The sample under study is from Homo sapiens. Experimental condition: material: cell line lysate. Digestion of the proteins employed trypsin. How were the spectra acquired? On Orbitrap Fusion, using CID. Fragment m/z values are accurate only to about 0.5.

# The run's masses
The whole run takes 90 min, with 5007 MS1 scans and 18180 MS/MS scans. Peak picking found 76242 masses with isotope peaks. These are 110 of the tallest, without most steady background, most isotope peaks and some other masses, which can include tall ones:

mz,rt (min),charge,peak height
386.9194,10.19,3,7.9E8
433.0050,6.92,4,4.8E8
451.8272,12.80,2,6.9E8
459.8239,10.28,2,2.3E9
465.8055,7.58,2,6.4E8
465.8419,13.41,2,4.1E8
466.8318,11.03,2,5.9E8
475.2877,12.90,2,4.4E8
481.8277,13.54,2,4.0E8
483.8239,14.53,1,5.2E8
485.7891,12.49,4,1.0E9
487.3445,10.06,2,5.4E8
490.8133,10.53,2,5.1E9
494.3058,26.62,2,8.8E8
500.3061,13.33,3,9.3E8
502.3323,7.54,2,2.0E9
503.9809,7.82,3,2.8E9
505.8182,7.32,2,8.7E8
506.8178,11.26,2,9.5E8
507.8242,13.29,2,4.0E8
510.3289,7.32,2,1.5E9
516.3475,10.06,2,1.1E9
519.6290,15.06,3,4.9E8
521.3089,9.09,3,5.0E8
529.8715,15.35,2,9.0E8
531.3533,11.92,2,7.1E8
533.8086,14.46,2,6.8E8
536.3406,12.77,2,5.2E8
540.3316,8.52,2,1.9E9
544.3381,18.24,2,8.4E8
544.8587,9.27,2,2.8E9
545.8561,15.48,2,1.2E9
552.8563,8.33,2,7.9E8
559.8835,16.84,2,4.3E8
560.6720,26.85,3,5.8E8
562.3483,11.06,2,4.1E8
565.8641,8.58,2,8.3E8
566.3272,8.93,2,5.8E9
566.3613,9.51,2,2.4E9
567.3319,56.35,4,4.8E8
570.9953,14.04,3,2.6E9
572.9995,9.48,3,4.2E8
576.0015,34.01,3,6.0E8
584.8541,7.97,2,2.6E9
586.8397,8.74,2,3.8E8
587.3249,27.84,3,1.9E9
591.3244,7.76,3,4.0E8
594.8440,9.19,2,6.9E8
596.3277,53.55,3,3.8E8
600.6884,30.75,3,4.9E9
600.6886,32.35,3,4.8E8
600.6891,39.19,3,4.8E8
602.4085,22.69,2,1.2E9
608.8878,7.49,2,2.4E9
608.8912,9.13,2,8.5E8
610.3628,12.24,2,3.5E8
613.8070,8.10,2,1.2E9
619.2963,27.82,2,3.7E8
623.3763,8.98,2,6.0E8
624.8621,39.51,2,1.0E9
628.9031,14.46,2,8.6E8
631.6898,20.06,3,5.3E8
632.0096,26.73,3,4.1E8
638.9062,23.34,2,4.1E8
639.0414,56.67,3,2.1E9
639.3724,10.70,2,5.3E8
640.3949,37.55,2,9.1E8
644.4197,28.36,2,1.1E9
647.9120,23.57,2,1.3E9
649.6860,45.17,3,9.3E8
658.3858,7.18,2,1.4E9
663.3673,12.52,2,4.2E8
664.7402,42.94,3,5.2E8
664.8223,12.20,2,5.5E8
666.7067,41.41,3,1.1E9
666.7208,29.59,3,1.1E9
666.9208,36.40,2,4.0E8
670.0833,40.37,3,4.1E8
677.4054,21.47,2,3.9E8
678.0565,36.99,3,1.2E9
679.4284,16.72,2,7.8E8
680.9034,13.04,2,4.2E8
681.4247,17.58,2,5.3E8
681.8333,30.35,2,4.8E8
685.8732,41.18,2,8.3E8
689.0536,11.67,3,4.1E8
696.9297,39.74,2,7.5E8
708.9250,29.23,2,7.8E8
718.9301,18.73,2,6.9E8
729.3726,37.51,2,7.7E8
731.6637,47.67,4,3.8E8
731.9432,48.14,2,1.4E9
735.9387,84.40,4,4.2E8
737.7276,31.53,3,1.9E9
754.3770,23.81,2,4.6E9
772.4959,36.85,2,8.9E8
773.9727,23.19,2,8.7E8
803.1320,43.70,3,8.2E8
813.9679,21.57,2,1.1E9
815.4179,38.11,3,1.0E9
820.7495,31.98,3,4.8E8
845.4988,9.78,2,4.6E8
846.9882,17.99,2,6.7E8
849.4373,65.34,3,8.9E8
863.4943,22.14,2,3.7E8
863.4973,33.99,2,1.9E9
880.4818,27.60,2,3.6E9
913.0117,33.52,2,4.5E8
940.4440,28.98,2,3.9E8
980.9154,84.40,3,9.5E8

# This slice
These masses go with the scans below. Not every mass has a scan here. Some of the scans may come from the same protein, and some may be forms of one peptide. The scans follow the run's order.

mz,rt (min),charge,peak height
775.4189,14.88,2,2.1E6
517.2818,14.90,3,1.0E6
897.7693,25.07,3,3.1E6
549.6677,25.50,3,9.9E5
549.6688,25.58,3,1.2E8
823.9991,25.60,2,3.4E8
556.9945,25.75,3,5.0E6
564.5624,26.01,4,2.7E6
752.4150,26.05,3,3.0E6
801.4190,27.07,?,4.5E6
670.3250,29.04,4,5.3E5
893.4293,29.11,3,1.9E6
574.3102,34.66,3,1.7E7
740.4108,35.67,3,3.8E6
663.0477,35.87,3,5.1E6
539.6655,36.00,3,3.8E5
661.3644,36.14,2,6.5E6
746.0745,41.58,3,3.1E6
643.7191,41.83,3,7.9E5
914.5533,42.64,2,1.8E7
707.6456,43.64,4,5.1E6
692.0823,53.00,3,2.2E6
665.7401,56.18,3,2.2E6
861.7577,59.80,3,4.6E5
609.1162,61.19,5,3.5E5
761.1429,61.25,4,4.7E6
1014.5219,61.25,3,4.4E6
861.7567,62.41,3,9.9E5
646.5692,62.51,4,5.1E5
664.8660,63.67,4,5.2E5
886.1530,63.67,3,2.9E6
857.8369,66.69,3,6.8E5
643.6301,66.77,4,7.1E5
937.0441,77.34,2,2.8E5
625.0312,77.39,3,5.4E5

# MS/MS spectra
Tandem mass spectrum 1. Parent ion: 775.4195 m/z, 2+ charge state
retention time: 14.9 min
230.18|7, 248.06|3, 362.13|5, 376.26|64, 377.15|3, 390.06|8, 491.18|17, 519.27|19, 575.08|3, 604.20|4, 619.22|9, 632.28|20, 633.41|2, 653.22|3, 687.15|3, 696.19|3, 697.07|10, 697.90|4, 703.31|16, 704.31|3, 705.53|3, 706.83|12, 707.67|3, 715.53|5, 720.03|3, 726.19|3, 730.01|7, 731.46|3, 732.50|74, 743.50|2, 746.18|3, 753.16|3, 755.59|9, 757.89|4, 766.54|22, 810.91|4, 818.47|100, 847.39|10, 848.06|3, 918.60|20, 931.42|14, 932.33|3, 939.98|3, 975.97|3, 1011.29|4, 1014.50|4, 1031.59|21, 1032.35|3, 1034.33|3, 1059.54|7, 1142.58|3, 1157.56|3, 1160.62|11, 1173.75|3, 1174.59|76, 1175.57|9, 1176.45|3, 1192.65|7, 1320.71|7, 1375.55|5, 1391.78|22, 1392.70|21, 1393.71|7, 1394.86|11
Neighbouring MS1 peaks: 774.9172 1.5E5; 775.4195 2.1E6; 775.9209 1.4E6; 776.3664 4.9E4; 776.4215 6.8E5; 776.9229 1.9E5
First choice: [+229.1629]-C[+57.0215]ELADLQDK[+229.1629]
Certainty: near certain, 99%
From: T-complex protein 1 subunit alpha (TCP1, P17987)
Interpreted peaks: 818.47 b5; 1174.59 b8; 732.50 y4; 376.26 y1; 766.54 parent-H2O²⁺; 1031.59 y7; 918.60 y6; 632.28 b3; 519.27 b2; 491.18 a2; 703.31 b4; 931.42 b6; 1160.62 y8; 847.39 y5; 619.22 y3; 1175.57 b8 13C; 390.06 b1; 1059.54 b7; 362.13 a1; 1014.50 y7-NH3; 704.31 b4 13C; 932.33 b6 13C; 1157.56 b8-NH3; 377.15 y1 13C; 1142.58 y8-H2O; 633.41 b3 13C

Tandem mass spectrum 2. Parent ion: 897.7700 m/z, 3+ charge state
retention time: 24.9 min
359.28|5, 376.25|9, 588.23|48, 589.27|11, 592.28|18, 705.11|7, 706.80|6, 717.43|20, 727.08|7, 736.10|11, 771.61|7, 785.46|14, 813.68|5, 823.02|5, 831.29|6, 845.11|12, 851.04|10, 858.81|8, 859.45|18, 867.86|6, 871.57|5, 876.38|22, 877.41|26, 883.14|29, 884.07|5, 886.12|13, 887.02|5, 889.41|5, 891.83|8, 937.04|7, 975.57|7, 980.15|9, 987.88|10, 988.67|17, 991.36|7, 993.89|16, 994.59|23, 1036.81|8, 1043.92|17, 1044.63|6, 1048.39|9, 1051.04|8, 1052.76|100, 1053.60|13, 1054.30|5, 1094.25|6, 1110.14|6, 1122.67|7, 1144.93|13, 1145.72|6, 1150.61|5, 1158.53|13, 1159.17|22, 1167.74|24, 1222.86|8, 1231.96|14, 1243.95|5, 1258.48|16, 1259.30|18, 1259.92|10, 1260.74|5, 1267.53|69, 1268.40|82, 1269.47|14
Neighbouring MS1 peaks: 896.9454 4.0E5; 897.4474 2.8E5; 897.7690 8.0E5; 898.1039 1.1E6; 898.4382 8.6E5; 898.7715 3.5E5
First choice: no reliable match

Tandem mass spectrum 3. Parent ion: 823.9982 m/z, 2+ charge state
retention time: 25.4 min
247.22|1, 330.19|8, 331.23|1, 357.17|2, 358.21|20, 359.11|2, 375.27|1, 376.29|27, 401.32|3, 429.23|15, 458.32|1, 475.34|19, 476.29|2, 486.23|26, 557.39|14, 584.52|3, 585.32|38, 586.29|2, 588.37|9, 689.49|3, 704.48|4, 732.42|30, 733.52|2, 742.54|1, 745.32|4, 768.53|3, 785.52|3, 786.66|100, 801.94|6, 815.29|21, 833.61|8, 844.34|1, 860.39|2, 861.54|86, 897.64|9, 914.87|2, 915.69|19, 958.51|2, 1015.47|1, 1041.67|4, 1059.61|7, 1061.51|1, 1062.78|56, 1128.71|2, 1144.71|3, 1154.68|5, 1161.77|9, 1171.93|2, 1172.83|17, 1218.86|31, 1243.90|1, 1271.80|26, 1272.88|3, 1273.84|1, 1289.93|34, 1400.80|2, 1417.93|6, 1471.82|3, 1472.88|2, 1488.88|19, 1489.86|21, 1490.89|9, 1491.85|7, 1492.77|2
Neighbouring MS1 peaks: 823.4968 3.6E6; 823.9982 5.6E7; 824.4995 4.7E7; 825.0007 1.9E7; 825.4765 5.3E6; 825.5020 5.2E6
First choice: [+229.1629]-QAGVFEPTIVK[+229.1629]
Certainty: near certain, 99%
From: T-complex protein 1 subunit alpha (TCP1, P17987)
Interpreted peaks: 786.66 y5; 861.54 b6; 1062.78 y7; 585.32 b4; 1289.93 y10; 1218.86 y9; 732.42 b5; 376.29 y1; 486.23 b3; 1271.80 b10; 815.29 parent-H2O²⁺; 358.21 b1; 475.34 y2; 915.69 y6; 1172.83 b9; 429.23 b2; 557.39 a4; 897.64 y6-H2O; 588.37 y3; 1161.77 y8; 833.61 a6; 330.19 a1; 1059.61 b8; 1154.68 b9-H2O; 704.48 a5; 1041.67 b8-H2O; 768.53 y5-H2O; 689.49 y4; 401.32 a2; 359.11 b1 13C; 586.29 b4 13C; 733.52 b5 13C; 476.29 y2 13C; 958.51 b7

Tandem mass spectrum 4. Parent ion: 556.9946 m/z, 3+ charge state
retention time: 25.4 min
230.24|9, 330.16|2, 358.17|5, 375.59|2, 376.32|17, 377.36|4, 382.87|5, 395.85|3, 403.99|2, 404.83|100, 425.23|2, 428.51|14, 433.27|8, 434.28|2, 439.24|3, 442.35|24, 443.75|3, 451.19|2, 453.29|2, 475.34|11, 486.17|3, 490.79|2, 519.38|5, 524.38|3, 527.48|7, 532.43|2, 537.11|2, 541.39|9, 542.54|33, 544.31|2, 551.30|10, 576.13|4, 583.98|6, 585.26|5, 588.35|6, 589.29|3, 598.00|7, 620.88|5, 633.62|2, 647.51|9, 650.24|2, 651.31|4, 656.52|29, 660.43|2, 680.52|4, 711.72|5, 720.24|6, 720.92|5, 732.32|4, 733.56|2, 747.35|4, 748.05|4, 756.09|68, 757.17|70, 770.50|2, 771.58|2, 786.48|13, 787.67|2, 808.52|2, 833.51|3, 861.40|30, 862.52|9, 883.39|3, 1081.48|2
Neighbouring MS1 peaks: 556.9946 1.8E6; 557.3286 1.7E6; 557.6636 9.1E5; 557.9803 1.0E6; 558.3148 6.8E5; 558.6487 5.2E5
First choice: no peptide assigned

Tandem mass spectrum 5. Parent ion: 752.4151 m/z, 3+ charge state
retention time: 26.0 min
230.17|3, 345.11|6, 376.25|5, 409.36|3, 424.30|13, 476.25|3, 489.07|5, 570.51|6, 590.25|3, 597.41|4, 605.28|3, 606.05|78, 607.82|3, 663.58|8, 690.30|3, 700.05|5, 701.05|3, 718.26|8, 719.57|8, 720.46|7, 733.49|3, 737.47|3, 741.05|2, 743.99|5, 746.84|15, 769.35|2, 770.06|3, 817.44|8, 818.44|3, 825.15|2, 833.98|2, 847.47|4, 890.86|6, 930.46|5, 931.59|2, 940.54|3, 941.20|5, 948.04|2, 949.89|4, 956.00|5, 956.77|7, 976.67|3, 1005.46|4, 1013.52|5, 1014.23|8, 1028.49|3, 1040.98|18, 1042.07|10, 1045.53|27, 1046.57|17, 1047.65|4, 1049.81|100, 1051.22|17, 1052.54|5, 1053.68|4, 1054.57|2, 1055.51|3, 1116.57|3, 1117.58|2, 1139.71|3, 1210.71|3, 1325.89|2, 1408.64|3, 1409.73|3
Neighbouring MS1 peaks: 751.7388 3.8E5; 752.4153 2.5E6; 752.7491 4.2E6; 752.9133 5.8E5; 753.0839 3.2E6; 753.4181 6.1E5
First choice: [+229.1629]-DMNQVLDAYENK[+229.1629]K[+229.1629]
Certainty: near certain, 99%
From: Tryptophan--tRNA ligase, cytoplasmic (WARS1, P23381)
Interpreted peaks: 606.05 y6²⁺; 1045.53 b7; 1046.57 b7 13C; 746.84 parent-H2O³⁺; 424.30 y3²⁺; 719.57 y8²⁺; 718.26 b4; 817.44 b5; 663.58 y7²⁺; 345.11 b1; 956.00 y12²⁺; 376.25 y1; 930.46 b6; 847.47 y3; 940.54 b12²⁺; 690.30 a4; 818.44 b5 13C; 976.67 y4; 476.25 b2; 1116.57 b8; 590.25 b3; 733.49 y2; 1139.71 y5; 1028.49 b7-NH3; 1409.73 b10 13C; 1210.71 y6; 1408.64 b10; 769.35 y9²⁺; 1117.58 b8 13C; 931.59 b6 13C

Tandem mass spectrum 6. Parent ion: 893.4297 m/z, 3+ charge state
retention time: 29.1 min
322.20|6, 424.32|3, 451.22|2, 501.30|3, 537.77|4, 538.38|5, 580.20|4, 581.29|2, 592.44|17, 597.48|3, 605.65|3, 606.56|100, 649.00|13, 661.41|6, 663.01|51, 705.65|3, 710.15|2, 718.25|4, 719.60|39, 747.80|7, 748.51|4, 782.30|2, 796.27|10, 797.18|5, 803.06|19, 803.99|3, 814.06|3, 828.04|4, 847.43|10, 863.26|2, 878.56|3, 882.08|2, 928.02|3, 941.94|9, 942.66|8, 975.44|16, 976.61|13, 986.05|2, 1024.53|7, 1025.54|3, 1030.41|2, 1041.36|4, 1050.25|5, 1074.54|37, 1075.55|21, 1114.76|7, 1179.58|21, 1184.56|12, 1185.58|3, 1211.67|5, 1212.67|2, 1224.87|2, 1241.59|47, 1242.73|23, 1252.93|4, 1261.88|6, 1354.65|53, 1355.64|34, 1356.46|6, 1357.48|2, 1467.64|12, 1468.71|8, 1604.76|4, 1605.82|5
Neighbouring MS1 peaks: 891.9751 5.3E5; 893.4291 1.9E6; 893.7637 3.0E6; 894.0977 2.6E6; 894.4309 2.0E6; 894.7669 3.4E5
First choice: [+229.1629]-SALC[+57.0215]GEQVHILGC[+57.0215]EVSEEEFR
Certainty: near certain, 99%
From: Elongator complex protein 5 (ELP5, Q8TE02)
Interpreted peaks: 606.56 b9²⁺; 1354.65 y11; 663.01 b10²⁺; 1241.59 y10; 719.60 b11²⁺; 1074.54 b8; 1355.64 y11 13C; 1242.73 y10 13C; 1075.55 b8 13C; 803.06 y13²⁺; 975.44 b7; 1467.64 y12; 1184.56 y9; 847.43 b6; 796.27 y6; 941.94 b15²⁺; 1468.71 y12 13C; 1024.53 y8; 1114.76 b18²⁺; 322.20 y2; 661.41 b4; 1050.25 b17²⁺; 797.18 y6 13C; 1211.67 b9; 580.20 y4; 828.04 b13²⁺; 718.25 b5; 1604.76 y13; 501.30 b3; 1025.54 y8 13C; 1185.58 y9 13C; 1212.67 b9 13C; 451.22 y3; 581.29 y4 13C

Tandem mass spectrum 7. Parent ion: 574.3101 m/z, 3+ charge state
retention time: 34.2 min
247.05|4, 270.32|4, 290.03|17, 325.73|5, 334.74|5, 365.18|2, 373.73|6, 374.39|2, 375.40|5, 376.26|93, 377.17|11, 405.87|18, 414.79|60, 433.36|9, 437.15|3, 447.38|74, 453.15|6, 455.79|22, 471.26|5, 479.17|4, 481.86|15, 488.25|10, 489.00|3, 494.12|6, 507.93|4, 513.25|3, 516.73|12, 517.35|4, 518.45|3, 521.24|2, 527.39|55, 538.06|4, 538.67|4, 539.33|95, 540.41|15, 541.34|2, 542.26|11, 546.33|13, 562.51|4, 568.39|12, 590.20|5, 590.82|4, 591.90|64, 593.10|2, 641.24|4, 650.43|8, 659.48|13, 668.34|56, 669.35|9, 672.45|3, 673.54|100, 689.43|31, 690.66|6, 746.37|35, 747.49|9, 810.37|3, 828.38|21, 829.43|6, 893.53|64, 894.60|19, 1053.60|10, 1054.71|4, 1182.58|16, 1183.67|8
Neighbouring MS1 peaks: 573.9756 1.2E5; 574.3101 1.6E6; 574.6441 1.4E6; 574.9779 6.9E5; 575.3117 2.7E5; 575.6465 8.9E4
First choice: [+229.1629]-LQAFGFC[+57.0215]EYK[+229.1629]
Certainty: near certain, 99%
From: RNA-binding protein 25 (RBM25, P49756)
Interpreted peaks: 673.54 b9²⁺; 539.33 y2; 376.26 y1; 447.38 b6²⁺; 893.53 b6; 591.90 b8²⁺; 414.79 y4²⁺; 668.34 y3; 527.39 b7²⁺; 746.37 b5; 689.43 b4; 828.38 y4; 894.60 b6 13C; 1182.58 b8; 540.41 y2 13C; 516.73 y6²⁺; 568.39 parent-H2O³⁺; 542.26 b3; 377.17 y1 13C; 1053.60 b7; 488.25 y5²⁺; 669.35 y3 13C; 747.49 b5 13C; 1183.67 b8 13C; 650.43 y3-H2O; 373.73 b5²⁺; 829.43 y4 13C; 334.74 y3²⁺; 471.26 b2; 590.20 y7²⁺; 270.32 y2²⁺; 1054.71 b7 13C; 810.37 y4-H2O; 672.45 b4-NH3; 521.24 y2-H2O

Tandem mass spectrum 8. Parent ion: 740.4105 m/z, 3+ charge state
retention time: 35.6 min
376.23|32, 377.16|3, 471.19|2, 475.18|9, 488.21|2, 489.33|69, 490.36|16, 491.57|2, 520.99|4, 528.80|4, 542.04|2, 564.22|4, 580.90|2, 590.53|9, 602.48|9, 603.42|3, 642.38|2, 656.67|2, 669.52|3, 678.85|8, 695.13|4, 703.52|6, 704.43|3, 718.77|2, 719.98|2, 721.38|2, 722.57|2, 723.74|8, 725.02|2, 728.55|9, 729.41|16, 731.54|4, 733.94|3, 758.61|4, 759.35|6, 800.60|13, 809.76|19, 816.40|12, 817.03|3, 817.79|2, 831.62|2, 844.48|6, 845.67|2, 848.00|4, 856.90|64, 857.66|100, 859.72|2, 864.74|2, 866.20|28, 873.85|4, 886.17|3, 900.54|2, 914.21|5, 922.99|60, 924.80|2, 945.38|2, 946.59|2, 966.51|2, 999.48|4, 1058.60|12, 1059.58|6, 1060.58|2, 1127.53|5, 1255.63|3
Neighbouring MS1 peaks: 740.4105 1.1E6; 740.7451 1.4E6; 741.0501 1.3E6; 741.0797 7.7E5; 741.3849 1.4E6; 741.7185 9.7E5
First choice: [+229.1629]-DDIGDVTITNDGATILK[+229.1629]
Certainty: near certain, 99%
From: T-complex protein 1 subunit alpha (TCP1, P17987)
Interpreted peaks: 489.33 y2; 856.90 b15-H2O²⁺; 376.23 y1; 866.20 b15²⁺; 809.76 b14²⁺; 490.36 y2 13C; 729.41 y12-NH3²⁺ or y12-H2O²⁺; 800.60 b14-H2O²⁺; 816.40 a6; 1058.60 b8; 602.48 y3; 723.74 b12²⁺; 703.52 y4; 1059.58 b8 13C; 844.48 b6; 1255.63 b10-H2O; 603.42 y3 13C; 704.43 y4 13C; 377.16 y1 13C; 845.67 b6 13C; 945.38 b7; 831.62 y6

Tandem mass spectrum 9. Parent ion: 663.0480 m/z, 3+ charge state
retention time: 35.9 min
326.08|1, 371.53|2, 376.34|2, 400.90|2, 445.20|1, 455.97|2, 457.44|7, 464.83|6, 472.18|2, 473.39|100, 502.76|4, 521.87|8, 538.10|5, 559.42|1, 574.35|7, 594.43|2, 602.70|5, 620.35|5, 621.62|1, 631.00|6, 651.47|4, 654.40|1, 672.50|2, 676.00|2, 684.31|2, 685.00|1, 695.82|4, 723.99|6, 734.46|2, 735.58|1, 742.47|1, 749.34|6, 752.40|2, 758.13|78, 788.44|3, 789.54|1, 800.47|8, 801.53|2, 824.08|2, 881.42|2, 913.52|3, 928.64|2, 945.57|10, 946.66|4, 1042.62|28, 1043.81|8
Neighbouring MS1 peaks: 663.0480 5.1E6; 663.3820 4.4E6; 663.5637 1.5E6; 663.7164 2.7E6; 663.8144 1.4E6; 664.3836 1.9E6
First choice: [+229.1629]-ISEIQLEPNNFPK[+229.1629]
Certainty: near certain, 99%
From: Pseudouridylate synthase PUS7L (PUS7L, Q9H0K6)
Interpreted peaks: 473.39 y2 or y6²⁺; 758.13 b11²⁺; 1042.62 b7; 945.57 y6; 521.87 b7²⁺; 1043.81 b7 13C; 800.47 b5; 457.44 b6²⁺; 538.10 y7²⁺; 620.35 y3; 946.66 y6 13C; 913.52 b6; 684.31 b10²⁺; 594.43 y8²⁺; 672.50 b4; 801.53 b5 13C

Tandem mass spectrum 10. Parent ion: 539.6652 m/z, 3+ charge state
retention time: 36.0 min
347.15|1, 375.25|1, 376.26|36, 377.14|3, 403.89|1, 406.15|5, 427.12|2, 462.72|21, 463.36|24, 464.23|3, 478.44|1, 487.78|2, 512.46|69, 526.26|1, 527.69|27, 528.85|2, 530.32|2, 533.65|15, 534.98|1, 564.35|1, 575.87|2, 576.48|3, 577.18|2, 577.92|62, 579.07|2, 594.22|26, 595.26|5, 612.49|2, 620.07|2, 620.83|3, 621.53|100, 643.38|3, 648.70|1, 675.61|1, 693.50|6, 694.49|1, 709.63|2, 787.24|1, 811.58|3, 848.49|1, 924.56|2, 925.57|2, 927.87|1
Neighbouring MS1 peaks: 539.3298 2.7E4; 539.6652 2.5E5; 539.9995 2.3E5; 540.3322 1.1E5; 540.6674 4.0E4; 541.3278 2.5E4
First choice: [+229.1629]-AASALPALVMSK[+229.1629]
Certainty: near certain, 99%
From: Large ribosomal subunit protein uL4 (RPL4, P36578)
Interpreted peaks: 621.53 b11²⁺; 512.46 b9²⁺; 577.92 b10²⁺; 376.26 y1; 594.22 y3; 463.36 y2; 462.72 b8²⁺; 533.65 parent-H2O³⁺; 693.50 y4; 595.26 y3 13C; 576.48 y3-H2O; 464.23 y2 13C; 643.38 b5; 377.14 y1 13C; 811.58 b7; 487.78 y7²⁺; 694.49 y4 13C

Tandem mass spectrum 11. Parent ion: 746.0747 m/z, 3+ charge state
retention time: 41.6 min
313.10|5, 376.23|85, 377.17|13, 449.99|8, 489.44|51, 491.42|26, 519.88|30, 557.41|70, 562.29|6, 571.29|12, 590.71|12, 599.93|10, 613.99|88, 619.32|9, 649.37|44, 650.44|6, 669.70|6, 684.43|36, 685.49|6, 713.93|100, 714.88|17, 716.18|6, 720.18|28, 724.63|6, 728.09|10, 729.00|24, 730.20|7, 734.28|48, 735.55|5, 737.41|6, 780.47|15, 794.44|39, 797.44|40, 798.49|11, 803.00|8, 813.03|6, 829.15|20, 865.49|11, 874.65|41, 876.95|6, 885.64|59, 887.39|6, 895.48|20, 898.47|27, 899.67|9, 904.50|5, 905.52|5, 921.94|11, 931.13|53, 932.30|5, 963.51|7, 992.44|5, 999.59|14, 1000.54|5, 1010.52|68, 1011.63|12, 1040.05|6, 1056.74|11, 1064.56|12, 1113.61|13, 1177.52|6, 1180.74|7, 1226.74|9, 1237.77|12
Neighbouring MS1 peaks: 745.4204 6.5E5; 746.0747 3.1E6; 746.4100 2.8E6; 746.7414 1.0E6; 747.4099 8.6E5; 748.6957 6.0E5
First choice: [+229.1629]-GANVILTTGGIDDMC[+57.0215]LK[+229.1629]
Certainty: near certain, 99%
From: T-complex protein 1 subunit alpha (TCP1, P17987)
Interpreted peaks: 613.99 b11²⁺; 376.23 y1; 557.41 b10²⁺; 1010.52 y6; 931.13 b16²⁺; 489.44 y2; 649.37 y3; 874.65 b15²⁺; 797.44 b6; 794.44 b14²⁺; 684.43 b5; 519.88 b9-H2O²⁺; 720.18 y11²⁺ or b13-H2O²⁺; 898.47 b7; 491.42 b8-H2O²⁺; 729.00 b13²⁺; 895.48 y5; 780.47 y4 or b6-NH3; 999.59 b8; 1113.61 b10; 377.17 y1 13C; 590.71 y8²⁺; 1011.63 y6 13C; 571.29 b4; 798.49 b6 13C; 1056.74 b9; 921.94 b16-H2O²⁺; 865.49 b15-H2O²⁺; 899.67 b7 13C; 1226.74 b11; 619.32 y9²⁺; 562.29 y7²⁺; 685.49 b5 13C; 669.70 y10²⁺; 650.44 y3 13C; 1000.54 b8 13C; 992.44 y6-H2O

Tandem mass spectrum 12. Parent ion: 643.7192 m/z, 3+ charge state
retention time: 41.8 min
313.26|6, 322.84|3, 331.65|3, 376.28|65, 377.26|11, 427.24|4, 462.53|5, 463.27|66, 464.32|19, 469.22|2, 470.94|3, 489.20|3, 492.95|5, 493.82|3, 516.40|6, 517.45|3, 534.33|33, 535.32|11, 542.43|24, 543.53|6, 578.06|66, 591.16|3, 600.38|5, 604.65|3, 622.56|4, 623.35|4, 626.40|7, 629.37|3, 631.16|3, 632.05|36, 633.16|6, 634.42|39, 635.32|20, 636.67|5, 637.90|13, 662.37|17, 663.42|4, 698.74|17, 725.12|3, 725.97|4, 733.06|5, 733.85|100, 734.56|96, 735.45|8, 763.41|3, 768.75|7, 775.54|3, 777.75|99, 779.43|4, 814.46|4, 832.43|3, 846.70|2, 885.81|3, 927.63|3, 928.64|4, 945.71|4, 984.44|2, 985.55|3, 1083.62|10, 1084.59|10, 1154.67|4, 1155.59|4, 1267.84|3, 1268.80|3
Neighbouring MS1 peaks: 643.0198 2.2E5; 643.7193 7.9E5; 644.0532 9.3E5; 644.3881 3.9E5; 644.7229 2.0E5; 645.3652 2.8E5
First choice: [+229.1629]-LEDQVIGVALQASK[+229.1629]
Certainty: near certain, 99%
From: Glutamine and serine-rich protein 1 (QSER1, Q2KHR3)
Interpreted peaks: 733.85 b12²⁺; 777.75 b13²⁺; 463.27 y2; 578.06 b9²⁺; 376.28 y1; 634.42 b10²⁺; 534.33 y3; 542.43 b8²⁺; 464.32 y2 13C; 698.74 b11²⁺; 662.37 y4; 637.90 parent-H2O³⁺; 535.32 y3 13C; 377.26 y1 13C; 1083.62 b8; 516.40 y3-H2O; 663.42 y4 13C; 945.71 y7; 814.46 b5; 1154.67 b9; 775.54 y5; 1267.84 b10; 1268.80 b10 13C; 331.65 y4²⁺; 985.55 y8-NH3; 984.44 b7

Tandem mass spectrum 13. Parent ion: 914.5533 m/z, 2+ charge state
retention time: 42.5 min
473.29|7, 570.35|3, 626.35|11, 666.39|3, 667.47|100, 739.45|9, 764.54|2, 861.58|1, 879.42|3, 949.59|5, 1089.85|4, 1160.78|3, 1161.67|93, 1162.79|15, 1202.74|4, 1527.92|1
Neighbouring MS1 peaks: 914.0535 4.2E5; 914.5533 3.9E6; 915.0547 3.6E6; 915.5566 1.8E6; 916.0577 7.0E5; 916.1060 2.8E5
First choice: [+229.1629]-APLDIPIPDPPPK[+229.1629]
Certainty: near certain, 99%
From: Proteasome activator complex subunit 2 (PSME2, Q9UL46)
Interpreted peaks: 667.47 y4; 1161.67 b9; 1162.79 b9 13C; 626.35 b4; 739.45 b5; 473.29 y2; 949.59 b7; 1202.74 y9; 879.42 y6; 570.35 y3; 764.54 y5-H2O; 861.58 y6-H2O; 1527.92 y12

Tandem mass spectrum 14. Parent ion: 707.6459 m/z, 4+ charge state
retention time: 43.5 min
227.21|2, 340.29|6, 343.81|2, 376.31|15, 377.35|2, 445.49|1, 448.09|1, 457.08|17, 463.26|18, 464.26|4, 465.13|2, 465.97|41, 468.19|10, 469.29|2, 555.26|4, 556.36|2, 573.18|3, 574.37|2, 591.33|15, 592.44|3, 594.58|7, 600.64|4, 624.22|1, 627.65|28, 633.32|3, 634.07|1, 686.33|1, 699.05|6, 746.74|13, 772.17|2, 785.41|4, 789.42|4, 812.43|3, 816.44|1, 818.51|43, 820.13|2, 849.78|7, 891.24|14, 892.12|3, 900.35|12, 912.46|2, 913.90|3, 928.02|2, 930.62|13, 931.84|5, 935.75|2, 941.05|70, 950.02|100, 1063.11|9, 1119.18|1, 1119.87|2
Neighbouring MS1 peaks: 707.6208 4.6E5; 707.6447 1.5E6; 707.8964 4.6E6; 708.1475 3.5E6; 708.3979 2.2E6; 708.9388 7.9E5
First choice: [+229.1629]-VALSGLDVYAHNVETVPELQSK[+229.1629]
Certainty: very likely, 90%
From: Lipoyl synthase, mitochondrial (LIAS, O43766)
Interpreted peaks: 465.97 y6²⁺; 463.26 y2; 591.33 y3; 376.31 y1; 891.24 b15-H2O²⁺; 930.62 y6; 900.35 b15²⁺; 849.78 b14²⁺; 464.26 y2 13C; 592.44 y3 13C; 377.35 y1 13C

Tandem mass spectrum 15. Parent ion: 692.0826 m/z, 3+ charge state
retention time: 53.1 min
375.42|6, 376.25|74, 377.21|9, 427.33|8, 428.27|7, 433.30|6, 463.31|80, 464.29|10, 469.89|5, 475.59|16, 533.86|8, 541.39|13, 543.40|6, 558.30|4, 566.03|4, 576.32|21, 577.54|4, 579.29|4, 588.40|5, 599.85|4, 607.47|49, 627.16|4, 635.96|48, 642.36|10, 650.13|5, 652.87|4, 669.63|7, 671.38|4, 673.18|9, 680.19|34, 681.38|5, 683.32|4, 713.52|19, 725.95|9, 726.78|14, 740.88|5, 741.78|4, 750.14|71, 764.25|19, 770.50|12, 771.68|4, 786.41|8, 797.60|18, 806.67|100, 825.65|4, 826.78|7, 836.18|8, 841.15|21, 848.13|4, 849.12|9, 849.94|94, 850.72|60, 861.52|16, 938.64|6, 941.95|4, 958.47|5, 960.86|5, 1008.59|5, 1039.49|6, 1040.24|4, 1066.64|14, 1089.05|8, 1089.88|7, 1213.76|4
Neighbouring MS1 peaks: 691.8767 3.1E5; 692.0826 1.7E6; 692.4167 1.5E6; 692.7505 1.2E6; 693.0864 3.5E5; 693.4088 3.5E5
First choice: [+229.1629]-VVLTAGPAQFGLDLSK[+229.1629]
Certainty: near certain, 99%
From: ER degradation-enhancing alpha-mannosidase-like protein 3 (EDEM3, Q9BZQ6)
Interpreted peaks: 806.67 b14²⁺; 849.94 b15²⁺; 463.31 y2; 376.25 y1; 750.14 b13²⁺; 607.47 b10²⁺; 635.96 b11²⁺; 576.32 y3; 841.15 b15-H2O²⁺; 713.52 b5; 797.60 b14-H2O²⁺; 861.52 y6; 1066.64 b9; 541.39 b3; 770.50 b6; 464.29 y2 13C; 642.36 b4; 377.21 y1 13C; 533.86 b9²⁺; 786.41 y5-H2O; 938.64 b8; 1008.59 y7; 469.89 b8²⁺; 740.88 b13-H2O²⁺; 771.68 b6 13C; 1213.76 b10; 558.30 y3-H2O; 652.87 y10²⁺

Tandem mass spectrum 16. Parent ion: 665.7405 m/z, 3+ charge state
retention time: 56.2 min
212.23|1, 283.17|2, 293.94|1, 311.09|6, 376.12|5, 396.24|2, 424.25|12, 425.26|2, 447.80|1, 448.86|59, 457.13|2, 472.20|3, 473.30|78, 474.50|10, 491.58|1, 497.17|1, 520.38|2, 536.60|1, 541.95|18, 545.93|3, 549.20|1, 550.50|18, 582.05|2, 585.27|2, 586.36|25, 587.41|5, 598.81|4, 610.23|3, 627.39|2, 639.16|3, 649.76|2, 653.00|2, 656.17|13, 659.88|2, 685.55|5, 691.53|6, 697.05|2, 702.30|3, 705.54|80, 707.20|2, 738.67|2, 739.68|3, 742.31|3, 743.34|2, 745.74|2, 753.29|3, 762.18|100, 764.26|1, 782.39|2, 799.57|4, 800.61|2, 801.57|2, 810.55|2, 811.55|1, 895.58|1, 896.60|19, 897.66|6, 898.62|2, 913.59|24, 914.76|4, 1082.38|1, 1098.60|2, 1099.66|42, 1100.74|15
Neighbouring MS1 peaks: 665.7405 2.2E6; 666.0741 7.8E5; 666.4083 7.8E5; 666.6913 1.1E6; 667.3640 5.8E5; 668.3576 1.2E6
First choice: no confident match

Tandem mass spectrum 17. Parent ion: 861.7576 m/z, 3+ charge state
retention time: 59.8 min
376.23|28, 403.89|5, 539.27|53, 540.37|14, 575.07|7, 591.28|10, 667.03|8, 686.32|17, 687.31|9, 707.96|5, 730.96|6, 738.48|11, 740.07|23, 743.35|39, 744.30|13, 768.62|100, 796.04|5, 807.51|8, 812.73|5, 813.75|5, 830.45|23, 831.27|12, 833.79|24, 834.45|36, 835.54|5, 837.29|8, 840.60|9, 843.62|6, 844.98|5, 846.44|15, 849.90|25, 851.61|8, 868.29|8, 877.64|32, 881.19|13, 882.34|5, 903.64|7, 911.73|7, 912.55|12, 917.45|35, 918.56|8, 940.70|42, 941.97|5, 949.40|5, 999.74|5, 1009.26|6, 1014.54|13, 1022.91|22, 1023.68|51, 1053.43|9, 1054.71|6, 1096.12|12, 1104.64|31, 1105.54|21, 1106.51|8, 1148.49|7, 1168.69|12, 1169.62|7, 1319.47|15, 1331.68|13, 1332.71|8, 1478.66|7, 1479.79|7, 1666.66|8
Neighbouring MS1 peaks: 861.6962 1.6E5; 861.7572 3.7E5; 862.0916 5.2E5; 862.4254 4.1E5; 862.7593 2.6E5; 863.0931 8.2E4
First choice: [+229.1629]-TFIFSDLDYM[+15.9949]GMSSGFYK[+229.1629]
Certainty: near certain, 99%
From: Tryptophan--tRNA ligase, cytoplasmic (WARS1, P23381)
Interpreted peaks: 768.62 b11²⁺; 539.27 y2; 743.35 y4; 917.45 y6; 877.64 b13²⁺; 1104.64 b17²⁺; 376.23 y1; 833.79 b12²⁺; 830.45 y5; 740.07 b10²⁺; 1022.91 b16²⁺; 1105.54 y8; 686.32 y3; 540.37 y2 13C; 1331.68 b9; 744.30 y4 13C; 1168.69 b8; 831.27 y5 13C; 738.48 b4; 591.28 b3; 1053.43 y16²⁺ or b7; 687.31 y3 13C; 918.56 y6 13C; 1106.51 y8 13C; 868.29 b13-H2O²⁺; 807.51 b5-H2O; 1332.71 b9 13C; 1666.66 b12; 1478.66 b10; 1169.62 b8 13C; 1479.79 b10 13C; 730.96 b10-H2O²⁺; 949.40 b15²⁺

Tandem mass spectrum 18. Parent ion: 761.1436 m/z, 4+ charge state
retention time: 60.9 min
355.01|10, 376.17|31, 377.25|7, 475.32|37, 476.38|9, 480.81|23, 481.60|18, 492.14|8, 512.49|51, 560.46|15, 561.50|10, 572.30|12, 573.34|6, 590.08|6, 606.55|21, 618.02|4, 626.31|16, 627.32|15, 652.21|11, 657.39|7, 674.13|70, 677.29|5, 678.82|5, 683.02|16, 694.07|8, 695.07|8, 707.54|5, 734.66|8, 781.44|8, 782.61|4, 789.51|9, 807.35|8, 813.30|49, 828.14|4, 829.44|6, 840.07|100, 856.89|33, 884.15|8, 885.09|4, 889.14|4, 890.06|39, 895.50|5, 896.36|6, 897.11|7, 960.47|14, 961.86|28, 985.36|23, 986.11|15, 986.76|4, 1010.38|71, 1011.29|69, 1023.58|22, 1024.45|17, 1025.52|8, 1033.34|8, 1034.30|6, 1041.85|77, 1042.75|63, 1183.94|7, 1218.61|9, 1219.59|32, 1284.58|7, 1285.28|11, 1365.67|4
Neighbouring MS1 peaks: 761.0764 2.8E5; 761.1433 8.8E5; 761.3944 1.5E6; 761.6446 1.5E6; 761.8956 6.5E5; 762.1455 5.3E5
First choice: [+229.1629]-VYC[+57.0215]ENQPMLPIGLSDIPGEAMVK[+229.1629] plus a sodium ion in place of a proton (+21.982 Da), site not determined
Certainty: very likely, 90%
From: Casein kinase II subunit beta (CSNK2B, P67870)
Interpreted peaks: 1041.85 b16²⁺; 1010.38 y17²⁺; 512.49 b6²⁺; 475.32 y2; 376.17 y1; 961.86 y16²⁺; 480.81 y7²⁺; 985.36 b15²⁺; 1023.58 b6; 606.55 y3; 1024.45 b6 13C; 683.02 b9²⁺; 626.31 b8²⁺; 960.47 y7; 652.21 b3; 789.51 y5-NH3; 1218.61 b20²⁺; 476.38 y2 13C; 781.44 b4; 492.14 b2; 734.66 y12²⁺; 377.25 y1 13C; 896.36 y15²⁺; 895.50 b5; 677.29 y4; 782.61 b4 13C

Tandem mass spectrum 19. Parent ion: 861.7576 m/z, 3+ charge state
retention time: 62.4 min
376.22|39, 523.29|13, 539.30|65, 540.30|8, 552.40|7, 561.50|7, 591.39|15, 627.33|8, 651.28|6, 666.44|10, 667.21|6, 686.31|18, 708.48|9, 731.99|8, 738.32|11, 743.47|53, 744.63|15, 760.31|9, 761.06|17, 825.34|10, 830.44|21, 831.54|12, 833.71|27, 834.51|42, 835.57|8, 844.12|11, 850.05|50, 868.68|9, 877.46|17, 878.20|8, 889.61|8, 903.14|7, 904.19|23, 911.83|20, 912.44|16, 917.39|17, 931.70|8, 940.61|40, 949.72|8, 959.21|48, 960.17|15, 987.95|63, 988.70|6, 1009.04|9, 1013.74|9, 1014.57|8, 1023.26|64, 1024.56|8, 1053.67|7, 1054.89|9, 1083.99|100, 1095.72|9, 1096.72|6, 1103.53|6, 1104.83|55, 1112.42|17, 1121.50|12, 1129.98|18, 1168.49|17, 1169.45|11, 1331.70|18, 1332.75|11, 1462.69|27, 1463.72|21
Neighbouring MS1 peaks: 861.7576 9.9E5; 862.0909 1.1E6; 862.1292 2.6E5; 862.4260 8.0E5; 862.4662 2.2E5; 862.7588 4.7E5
The same precursor as scan 17, but 3 min later. A modification may sit on another residue here, which would move the fragments between the two sites. Recurring here: scan 17's b16²⁺, b17²⁺, y1, y2, y3, y4, y5 and y6.
First choice: [+229.1629]-TFIFSDLDYMGM[+15.9949]SSGFYK[+229.1629]
Certainty: near certain, 99%
From: Tryptophan--tRNA ligase, cytoplasmic (WARS1, P23381)
Interpreted peaks: 539.30 y2; 1023.26 b16²⁺; 987.95 y15-H2O²⁺; 1104.83 b17²⁺; 743.47 y4; 940.61 b6 or b15-H2O²⁺; 376.22 y1; 1462.69 b10; 833.71 b12²⁺; 1463.72 b10 13C; 830.44 y5; 686.31 y3; 1331.70 b9; 1168.49 b8; 917.39 y6; 877.46 b13²⁺; 591.39 b3; 744.63 y4 13C; 1121.50 y8; 831.54 y5 13C; 738.32 b4; 1332.75 b9 13C; 1169.45 b8 13C; 666.44 b9²⁺; 708.48 y10²⁺; 1095.72 b17-H2O²⁺; 760.31 b11²⁺; 540.30 y2 13C; 949.72 b15²⁺; 731.99 b10²⁺; 561.50 y8²⁺; 1103.53 y8-H2O

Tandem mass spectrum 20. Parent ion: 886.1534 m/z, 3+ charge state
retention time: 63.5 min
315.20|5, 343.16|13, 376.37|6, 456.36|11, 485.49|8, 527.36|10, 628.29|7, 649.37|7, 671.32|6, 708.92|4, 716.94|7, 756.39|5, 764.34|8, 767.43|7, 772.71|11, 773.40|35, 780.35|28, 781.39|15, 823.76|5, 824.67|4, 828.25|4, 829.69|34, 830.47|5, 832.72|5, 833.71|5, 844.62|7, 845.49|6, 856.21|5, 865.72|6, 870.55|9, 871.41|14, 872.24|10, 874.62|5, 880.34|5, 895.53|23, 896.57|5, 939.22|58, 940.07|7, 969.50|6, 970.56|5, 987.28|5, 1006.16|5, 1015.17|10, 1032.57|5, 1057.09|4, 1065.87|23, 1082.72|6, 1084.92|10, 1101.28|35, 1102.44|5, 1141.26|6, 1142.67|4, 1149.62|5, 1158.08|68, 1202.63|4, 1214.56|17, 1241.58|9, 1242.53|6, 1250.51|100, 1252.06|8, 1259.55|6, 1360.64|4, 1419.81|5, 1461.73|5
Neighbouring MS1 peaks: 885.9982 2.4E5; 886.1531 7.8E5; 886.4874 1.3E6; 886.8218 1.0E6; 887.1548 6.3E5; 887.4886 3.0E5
Against scan 11, this peptide measures about 420.24 Da heavier. Recurring here: scan 11's y1, y3 and y5. Moved by the same mass, divided by the ion's charge: scan 11's b13²⁺ to 939.22 (b17²⁺ here), b15²⁺ to 1084.92 (b19²⁺ here), b16²⁺ to 1141.26 (b20²⁺ here).
First choice: [+229.1629]-ILATGANVILTTGGIDDMC[+57.0215]LK[+229.1629], carrying a sodium ion in place of a proton (+21.982 Da) at an undetermined site
Certainty: very likely, 90%
From: T-complex protein 1 subunit alpha (TCP1, P17987)
Interpreted peaks: 1158.08 y20²⁺; 939.22 b17²⁺; 1101.28 y19²⁺; 780.35 y4; 1065.87 y18²⁺; 895.53 y5; 781.39 y4 13C; 343.16 b1; 456.36 b2; 1015.17 y17²⁺; 1084.92 b19²⁺; 527.36 b3; 1241.58 y9-H2O; 870.55 b7; 844.62 y13²⁺; 628.29 b4; 649.37 y3; 1141.26 b20²⁺; 969.50 b8; 1259.55 y9; 1082.72 b9; 376.37 y1; 1461.73 y11; 896.57 y5 13C; 1032.57 y6; 1360.64 y10; 1202.63 y8

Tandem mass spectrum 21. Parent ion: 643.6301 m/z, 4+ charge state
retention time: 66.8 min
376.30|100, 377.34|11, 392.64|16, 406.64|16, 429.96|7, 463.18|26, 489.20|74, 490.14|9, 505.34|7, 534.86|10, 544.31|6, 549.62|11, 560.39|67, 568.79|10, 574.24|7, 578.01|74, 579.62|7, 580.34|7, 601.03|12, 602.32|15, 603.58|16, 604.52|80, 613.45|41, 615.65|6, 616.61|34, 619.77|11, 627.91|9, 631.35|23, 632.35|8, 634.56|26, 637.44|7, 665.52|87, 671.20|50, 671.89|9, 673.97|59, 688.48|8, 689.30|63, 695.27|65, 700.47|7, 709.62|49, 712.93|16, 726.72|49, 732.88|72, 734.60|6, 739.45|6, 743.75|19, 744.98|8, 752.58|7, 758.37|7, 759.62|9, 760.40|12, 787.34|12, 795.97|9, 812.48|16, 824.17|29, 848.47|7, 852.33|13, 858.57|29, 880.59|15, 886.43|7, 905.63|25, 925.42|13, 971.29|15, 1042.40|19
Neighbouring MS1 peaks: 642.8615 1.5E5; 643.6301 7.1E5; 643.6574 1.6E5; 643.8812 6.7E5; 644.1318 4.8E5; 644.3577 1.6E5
First choice: [+229.1629]-VLC[+57.0215]PIIQTADYPINLAAIK[+229.1629]
Certainty: near certain, 99%
From: CLIP-associating protein 1 (CLASP1, Q7Z460) (or a close relative)
Interpreted peaks: 376.30 y1; 604.52 b9-H2O²⁺; 489.20 y2; 560.39 y3; 673.97 y10²⁺; 671.20 b10²⁺; 709.62 y11²⁺; 613.45 b9²⁺ or y4-H2O; 616.61 y9²⁺; 858.57 y6; 824.17 y13²⁺; 905.63 b14-H2O²⁺; 631.35 y4; 1042.40 b17²⁺; 812.48 b5; 602.32 b3; 880.59 y14²⁺; 971.29 b15²⁺; 760.40 y12²⁺; 377.34 y1 13C; 534.86 y8²⁺; 490.14 y2 13C; 632.35 y4 13C; 429.96 y6²⁺; 700.47 y11-H2O²⁺; 848.47 b13-H2O²⁺; 752.58 b11²⁺

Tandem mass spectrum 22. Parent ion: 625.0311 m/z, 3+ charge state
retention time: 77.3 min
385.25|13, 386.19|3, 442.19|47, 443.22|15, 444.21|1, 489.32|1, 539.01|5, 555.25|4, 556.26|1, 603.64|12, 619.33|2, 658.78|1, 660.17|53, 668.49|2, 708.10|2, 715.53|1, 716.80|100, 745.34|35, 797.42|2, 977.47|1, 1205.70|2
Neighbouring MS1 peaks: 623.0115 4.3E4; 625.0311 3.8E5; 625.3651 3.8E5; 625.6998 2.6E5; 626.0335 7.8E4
First choice: [+229.1629]-GIFPEGFVELLGPLR
Certainty: very likely, 90%
From: Dynamin-binding protein (DNMBP, Q6XZF7)
Interpreted peaks: 716.80 b11²⁺; 660.17 b10²⁺; 442.19 y4; 745.34 b12²⁺; 443.22 y4 13C; 385.25 y3; 603.64 b9²⁺; 539.01 b8²⁺; 555.25 y5; 386.19 y3 13C; 668.49 y6; 797.42 y7; 977.47 b7; 556.26 y5 13C

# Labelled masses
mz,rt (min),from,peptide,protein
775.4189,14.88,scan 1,[+229.1629]-C[+57.0215]ELADLQDK[+229.1629],TCP1
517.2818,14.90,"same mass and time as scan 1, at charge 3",[+229.1629]-C[+57.0215]ELADLQDK[+229.1629],TCP1
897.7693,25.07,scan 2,no label,-
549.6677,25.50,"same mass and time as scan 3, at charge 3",[+229.1629]-QAGVFEPTIVK[+229.1629],TCP1
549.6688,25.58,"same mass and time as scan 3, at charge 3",[+229.1629]-QAGVFEPTIVK[+229.1629],TCP1
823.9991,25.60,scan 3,[+229.1629]-QAGVFEPTIVK[+229.1629],TCP1
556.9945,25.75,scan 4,no label,-
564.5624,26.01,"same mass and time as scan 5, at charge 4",[+229.1629]-DMNQVLDAYENK[+229.1629]K[+229.1629],WARS1
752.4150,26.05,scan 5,[+229.1629]-DMNQVLDAYENK[+229.1629]K[+229.1629],WARS1
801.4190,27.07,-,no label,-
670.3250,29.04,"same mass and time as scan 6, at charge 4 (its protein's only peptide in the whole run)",[+229.1629]-SALC[+57.0215]GEQVHILGC[+57.0215]EVSEEEFR,ELP5 (rests on one peptide)
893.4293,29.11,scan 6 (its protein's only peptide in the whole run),[+229.1629]-SALC[+57.0215]GEQVHILGC[+57.0215]EVSEEEFR,ELP5 (rests on one peptide)
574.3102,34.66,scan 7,[+229.1629]-LQAFGFC[+57.0215]EYK[+229.1629],RBM25
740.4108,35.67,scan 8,[+229.1629]-DDIGDVTITNDGATILK[+229.1629],TCP1
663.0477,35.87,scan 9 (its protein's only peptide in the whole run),[+229.1629]-ISEIQLEPNNFPK[+229.1629],PUS7L (rests on one peptide)
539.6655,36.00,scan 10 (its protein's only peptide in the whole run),[+229.1629]-AASALPALVMSK[+229.1629],RPL4 (rests on one peptide)
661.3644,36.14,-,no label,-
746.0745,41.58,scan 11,[+229.1629]-GANVILTTGGIDDMC[+57.0215]LK[+229.1629],TCP1
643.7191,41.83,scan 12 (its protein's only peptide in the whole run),[+229.1629]-LEDQVIGVALQASK[+229.1629],QSER1 (rests on one peptide)
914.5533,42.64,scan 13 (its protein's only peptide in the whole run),[+229.1629]-APLDIPIPDPPPK[+229.1629],PSME2 (rests on one peptide)
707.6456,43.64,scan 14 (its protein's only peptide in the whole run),[+229.1629]-VALSGLDVYAHNVETVPELQSK[+229.1629],LIAS (rests on one peptide)
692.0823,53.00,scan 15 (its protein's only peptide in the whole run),[+229.1629]-VVLTAGPAQFGLDLSK[+229.1629],EDEM3 (rests on one peptide)
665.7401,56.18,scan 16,no label,-
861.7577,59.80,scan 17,[+229.1629]-TFIFSDLDYM[+15.9949]GMSSGFYK[+229.1629],WARS1
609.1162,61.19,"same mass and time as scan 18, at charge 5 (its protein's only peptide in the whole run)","[+229.1629]-VYC[+57.0215]ENQPMLPIGLSDIPGEAMVK[+229.1629] and a sodium ion in place of a proton (+21.982 Da), position not fixed by the fragments",CSNK2B (rests on one peptide)
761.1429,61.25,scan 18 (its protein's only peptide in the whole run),"[+229.1629]-VYC[+57.0215]ENQPMLPIGLSDIPGEAMVK[+229.1629] and a sodium ion in place of a proton (+21.982 Da), position not fixed by the fragments",CSNK2B (rests on one peptide)
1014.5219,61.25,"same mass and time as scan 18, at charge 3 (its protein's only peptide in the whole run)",[+229.1629]-VYC[+57.0215]ENQPMLPIGLSDIPGEAMVK[+229.1629] with a sodium ion in place of a proton (+21.982 Da) (unlocalised),CSNK2B (rests on one peptide)
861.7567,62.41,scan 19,[+229.1629]-TFIFSDLDYMGM[+15.9949]SSGFYK[+229.1629],WARS1
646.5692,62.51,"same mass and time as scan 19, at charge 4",[+229.1629]-TFIFSDLDYMGM[+15.9949]SSGFYK[+229.1629],WARS1
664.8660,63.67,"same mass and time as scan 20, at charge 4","[+229.1629]-ILATGANVILTTGGIDDMC[+57.0215]LK[+229.1629], carrying a sodium ion in place of a proton (+21.982 Da) at an undetermined site",TCP1
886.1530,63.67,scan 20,[+229.1629]-ILATGANVILTTGGIDDMC[+57.0215]LK[+229.1629] with a sodium ion in place of a proton (+21.982 Da) (unlocalised),TCP1
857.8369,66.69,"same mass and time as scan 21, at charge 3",[+229.1629]-VLC[+57.0215]PIIQTADYPINLAAIK[+229.1629],CLASP1 (or a close relative)
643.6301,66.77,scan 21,[+229.1629]-VLC[+57.0215]PIIQTADYPINLAAIK[+229.1629],CLASP1 (or a close relative)
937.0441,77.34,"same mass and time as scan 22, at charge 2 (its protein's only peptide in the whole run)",[+229.1629]-GIFPEGFVELLGPLR,DNMBP (rests on one peptide)
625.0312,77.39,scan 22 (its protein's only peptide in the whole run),[+229.1629]-GIFPEGFVELLGPLR,DNMBP (rests on one peptide)

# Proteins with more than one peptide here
- Scans 1, 3, 8, 11 and 20: 5 peptides of T-complex protein 1 subunit alpha (TCP1, P17987). These scans cover residues 47-63, 76-84, 278-298 and 500-510 of its 556 residues.
- Scans 5, 17 and 19: 2 peptides of Tryptophan--tRNA ligase, cytoplasmic (WARS1, P23381). These scans cover residues 142-154 and 232-249 of its 471 residues.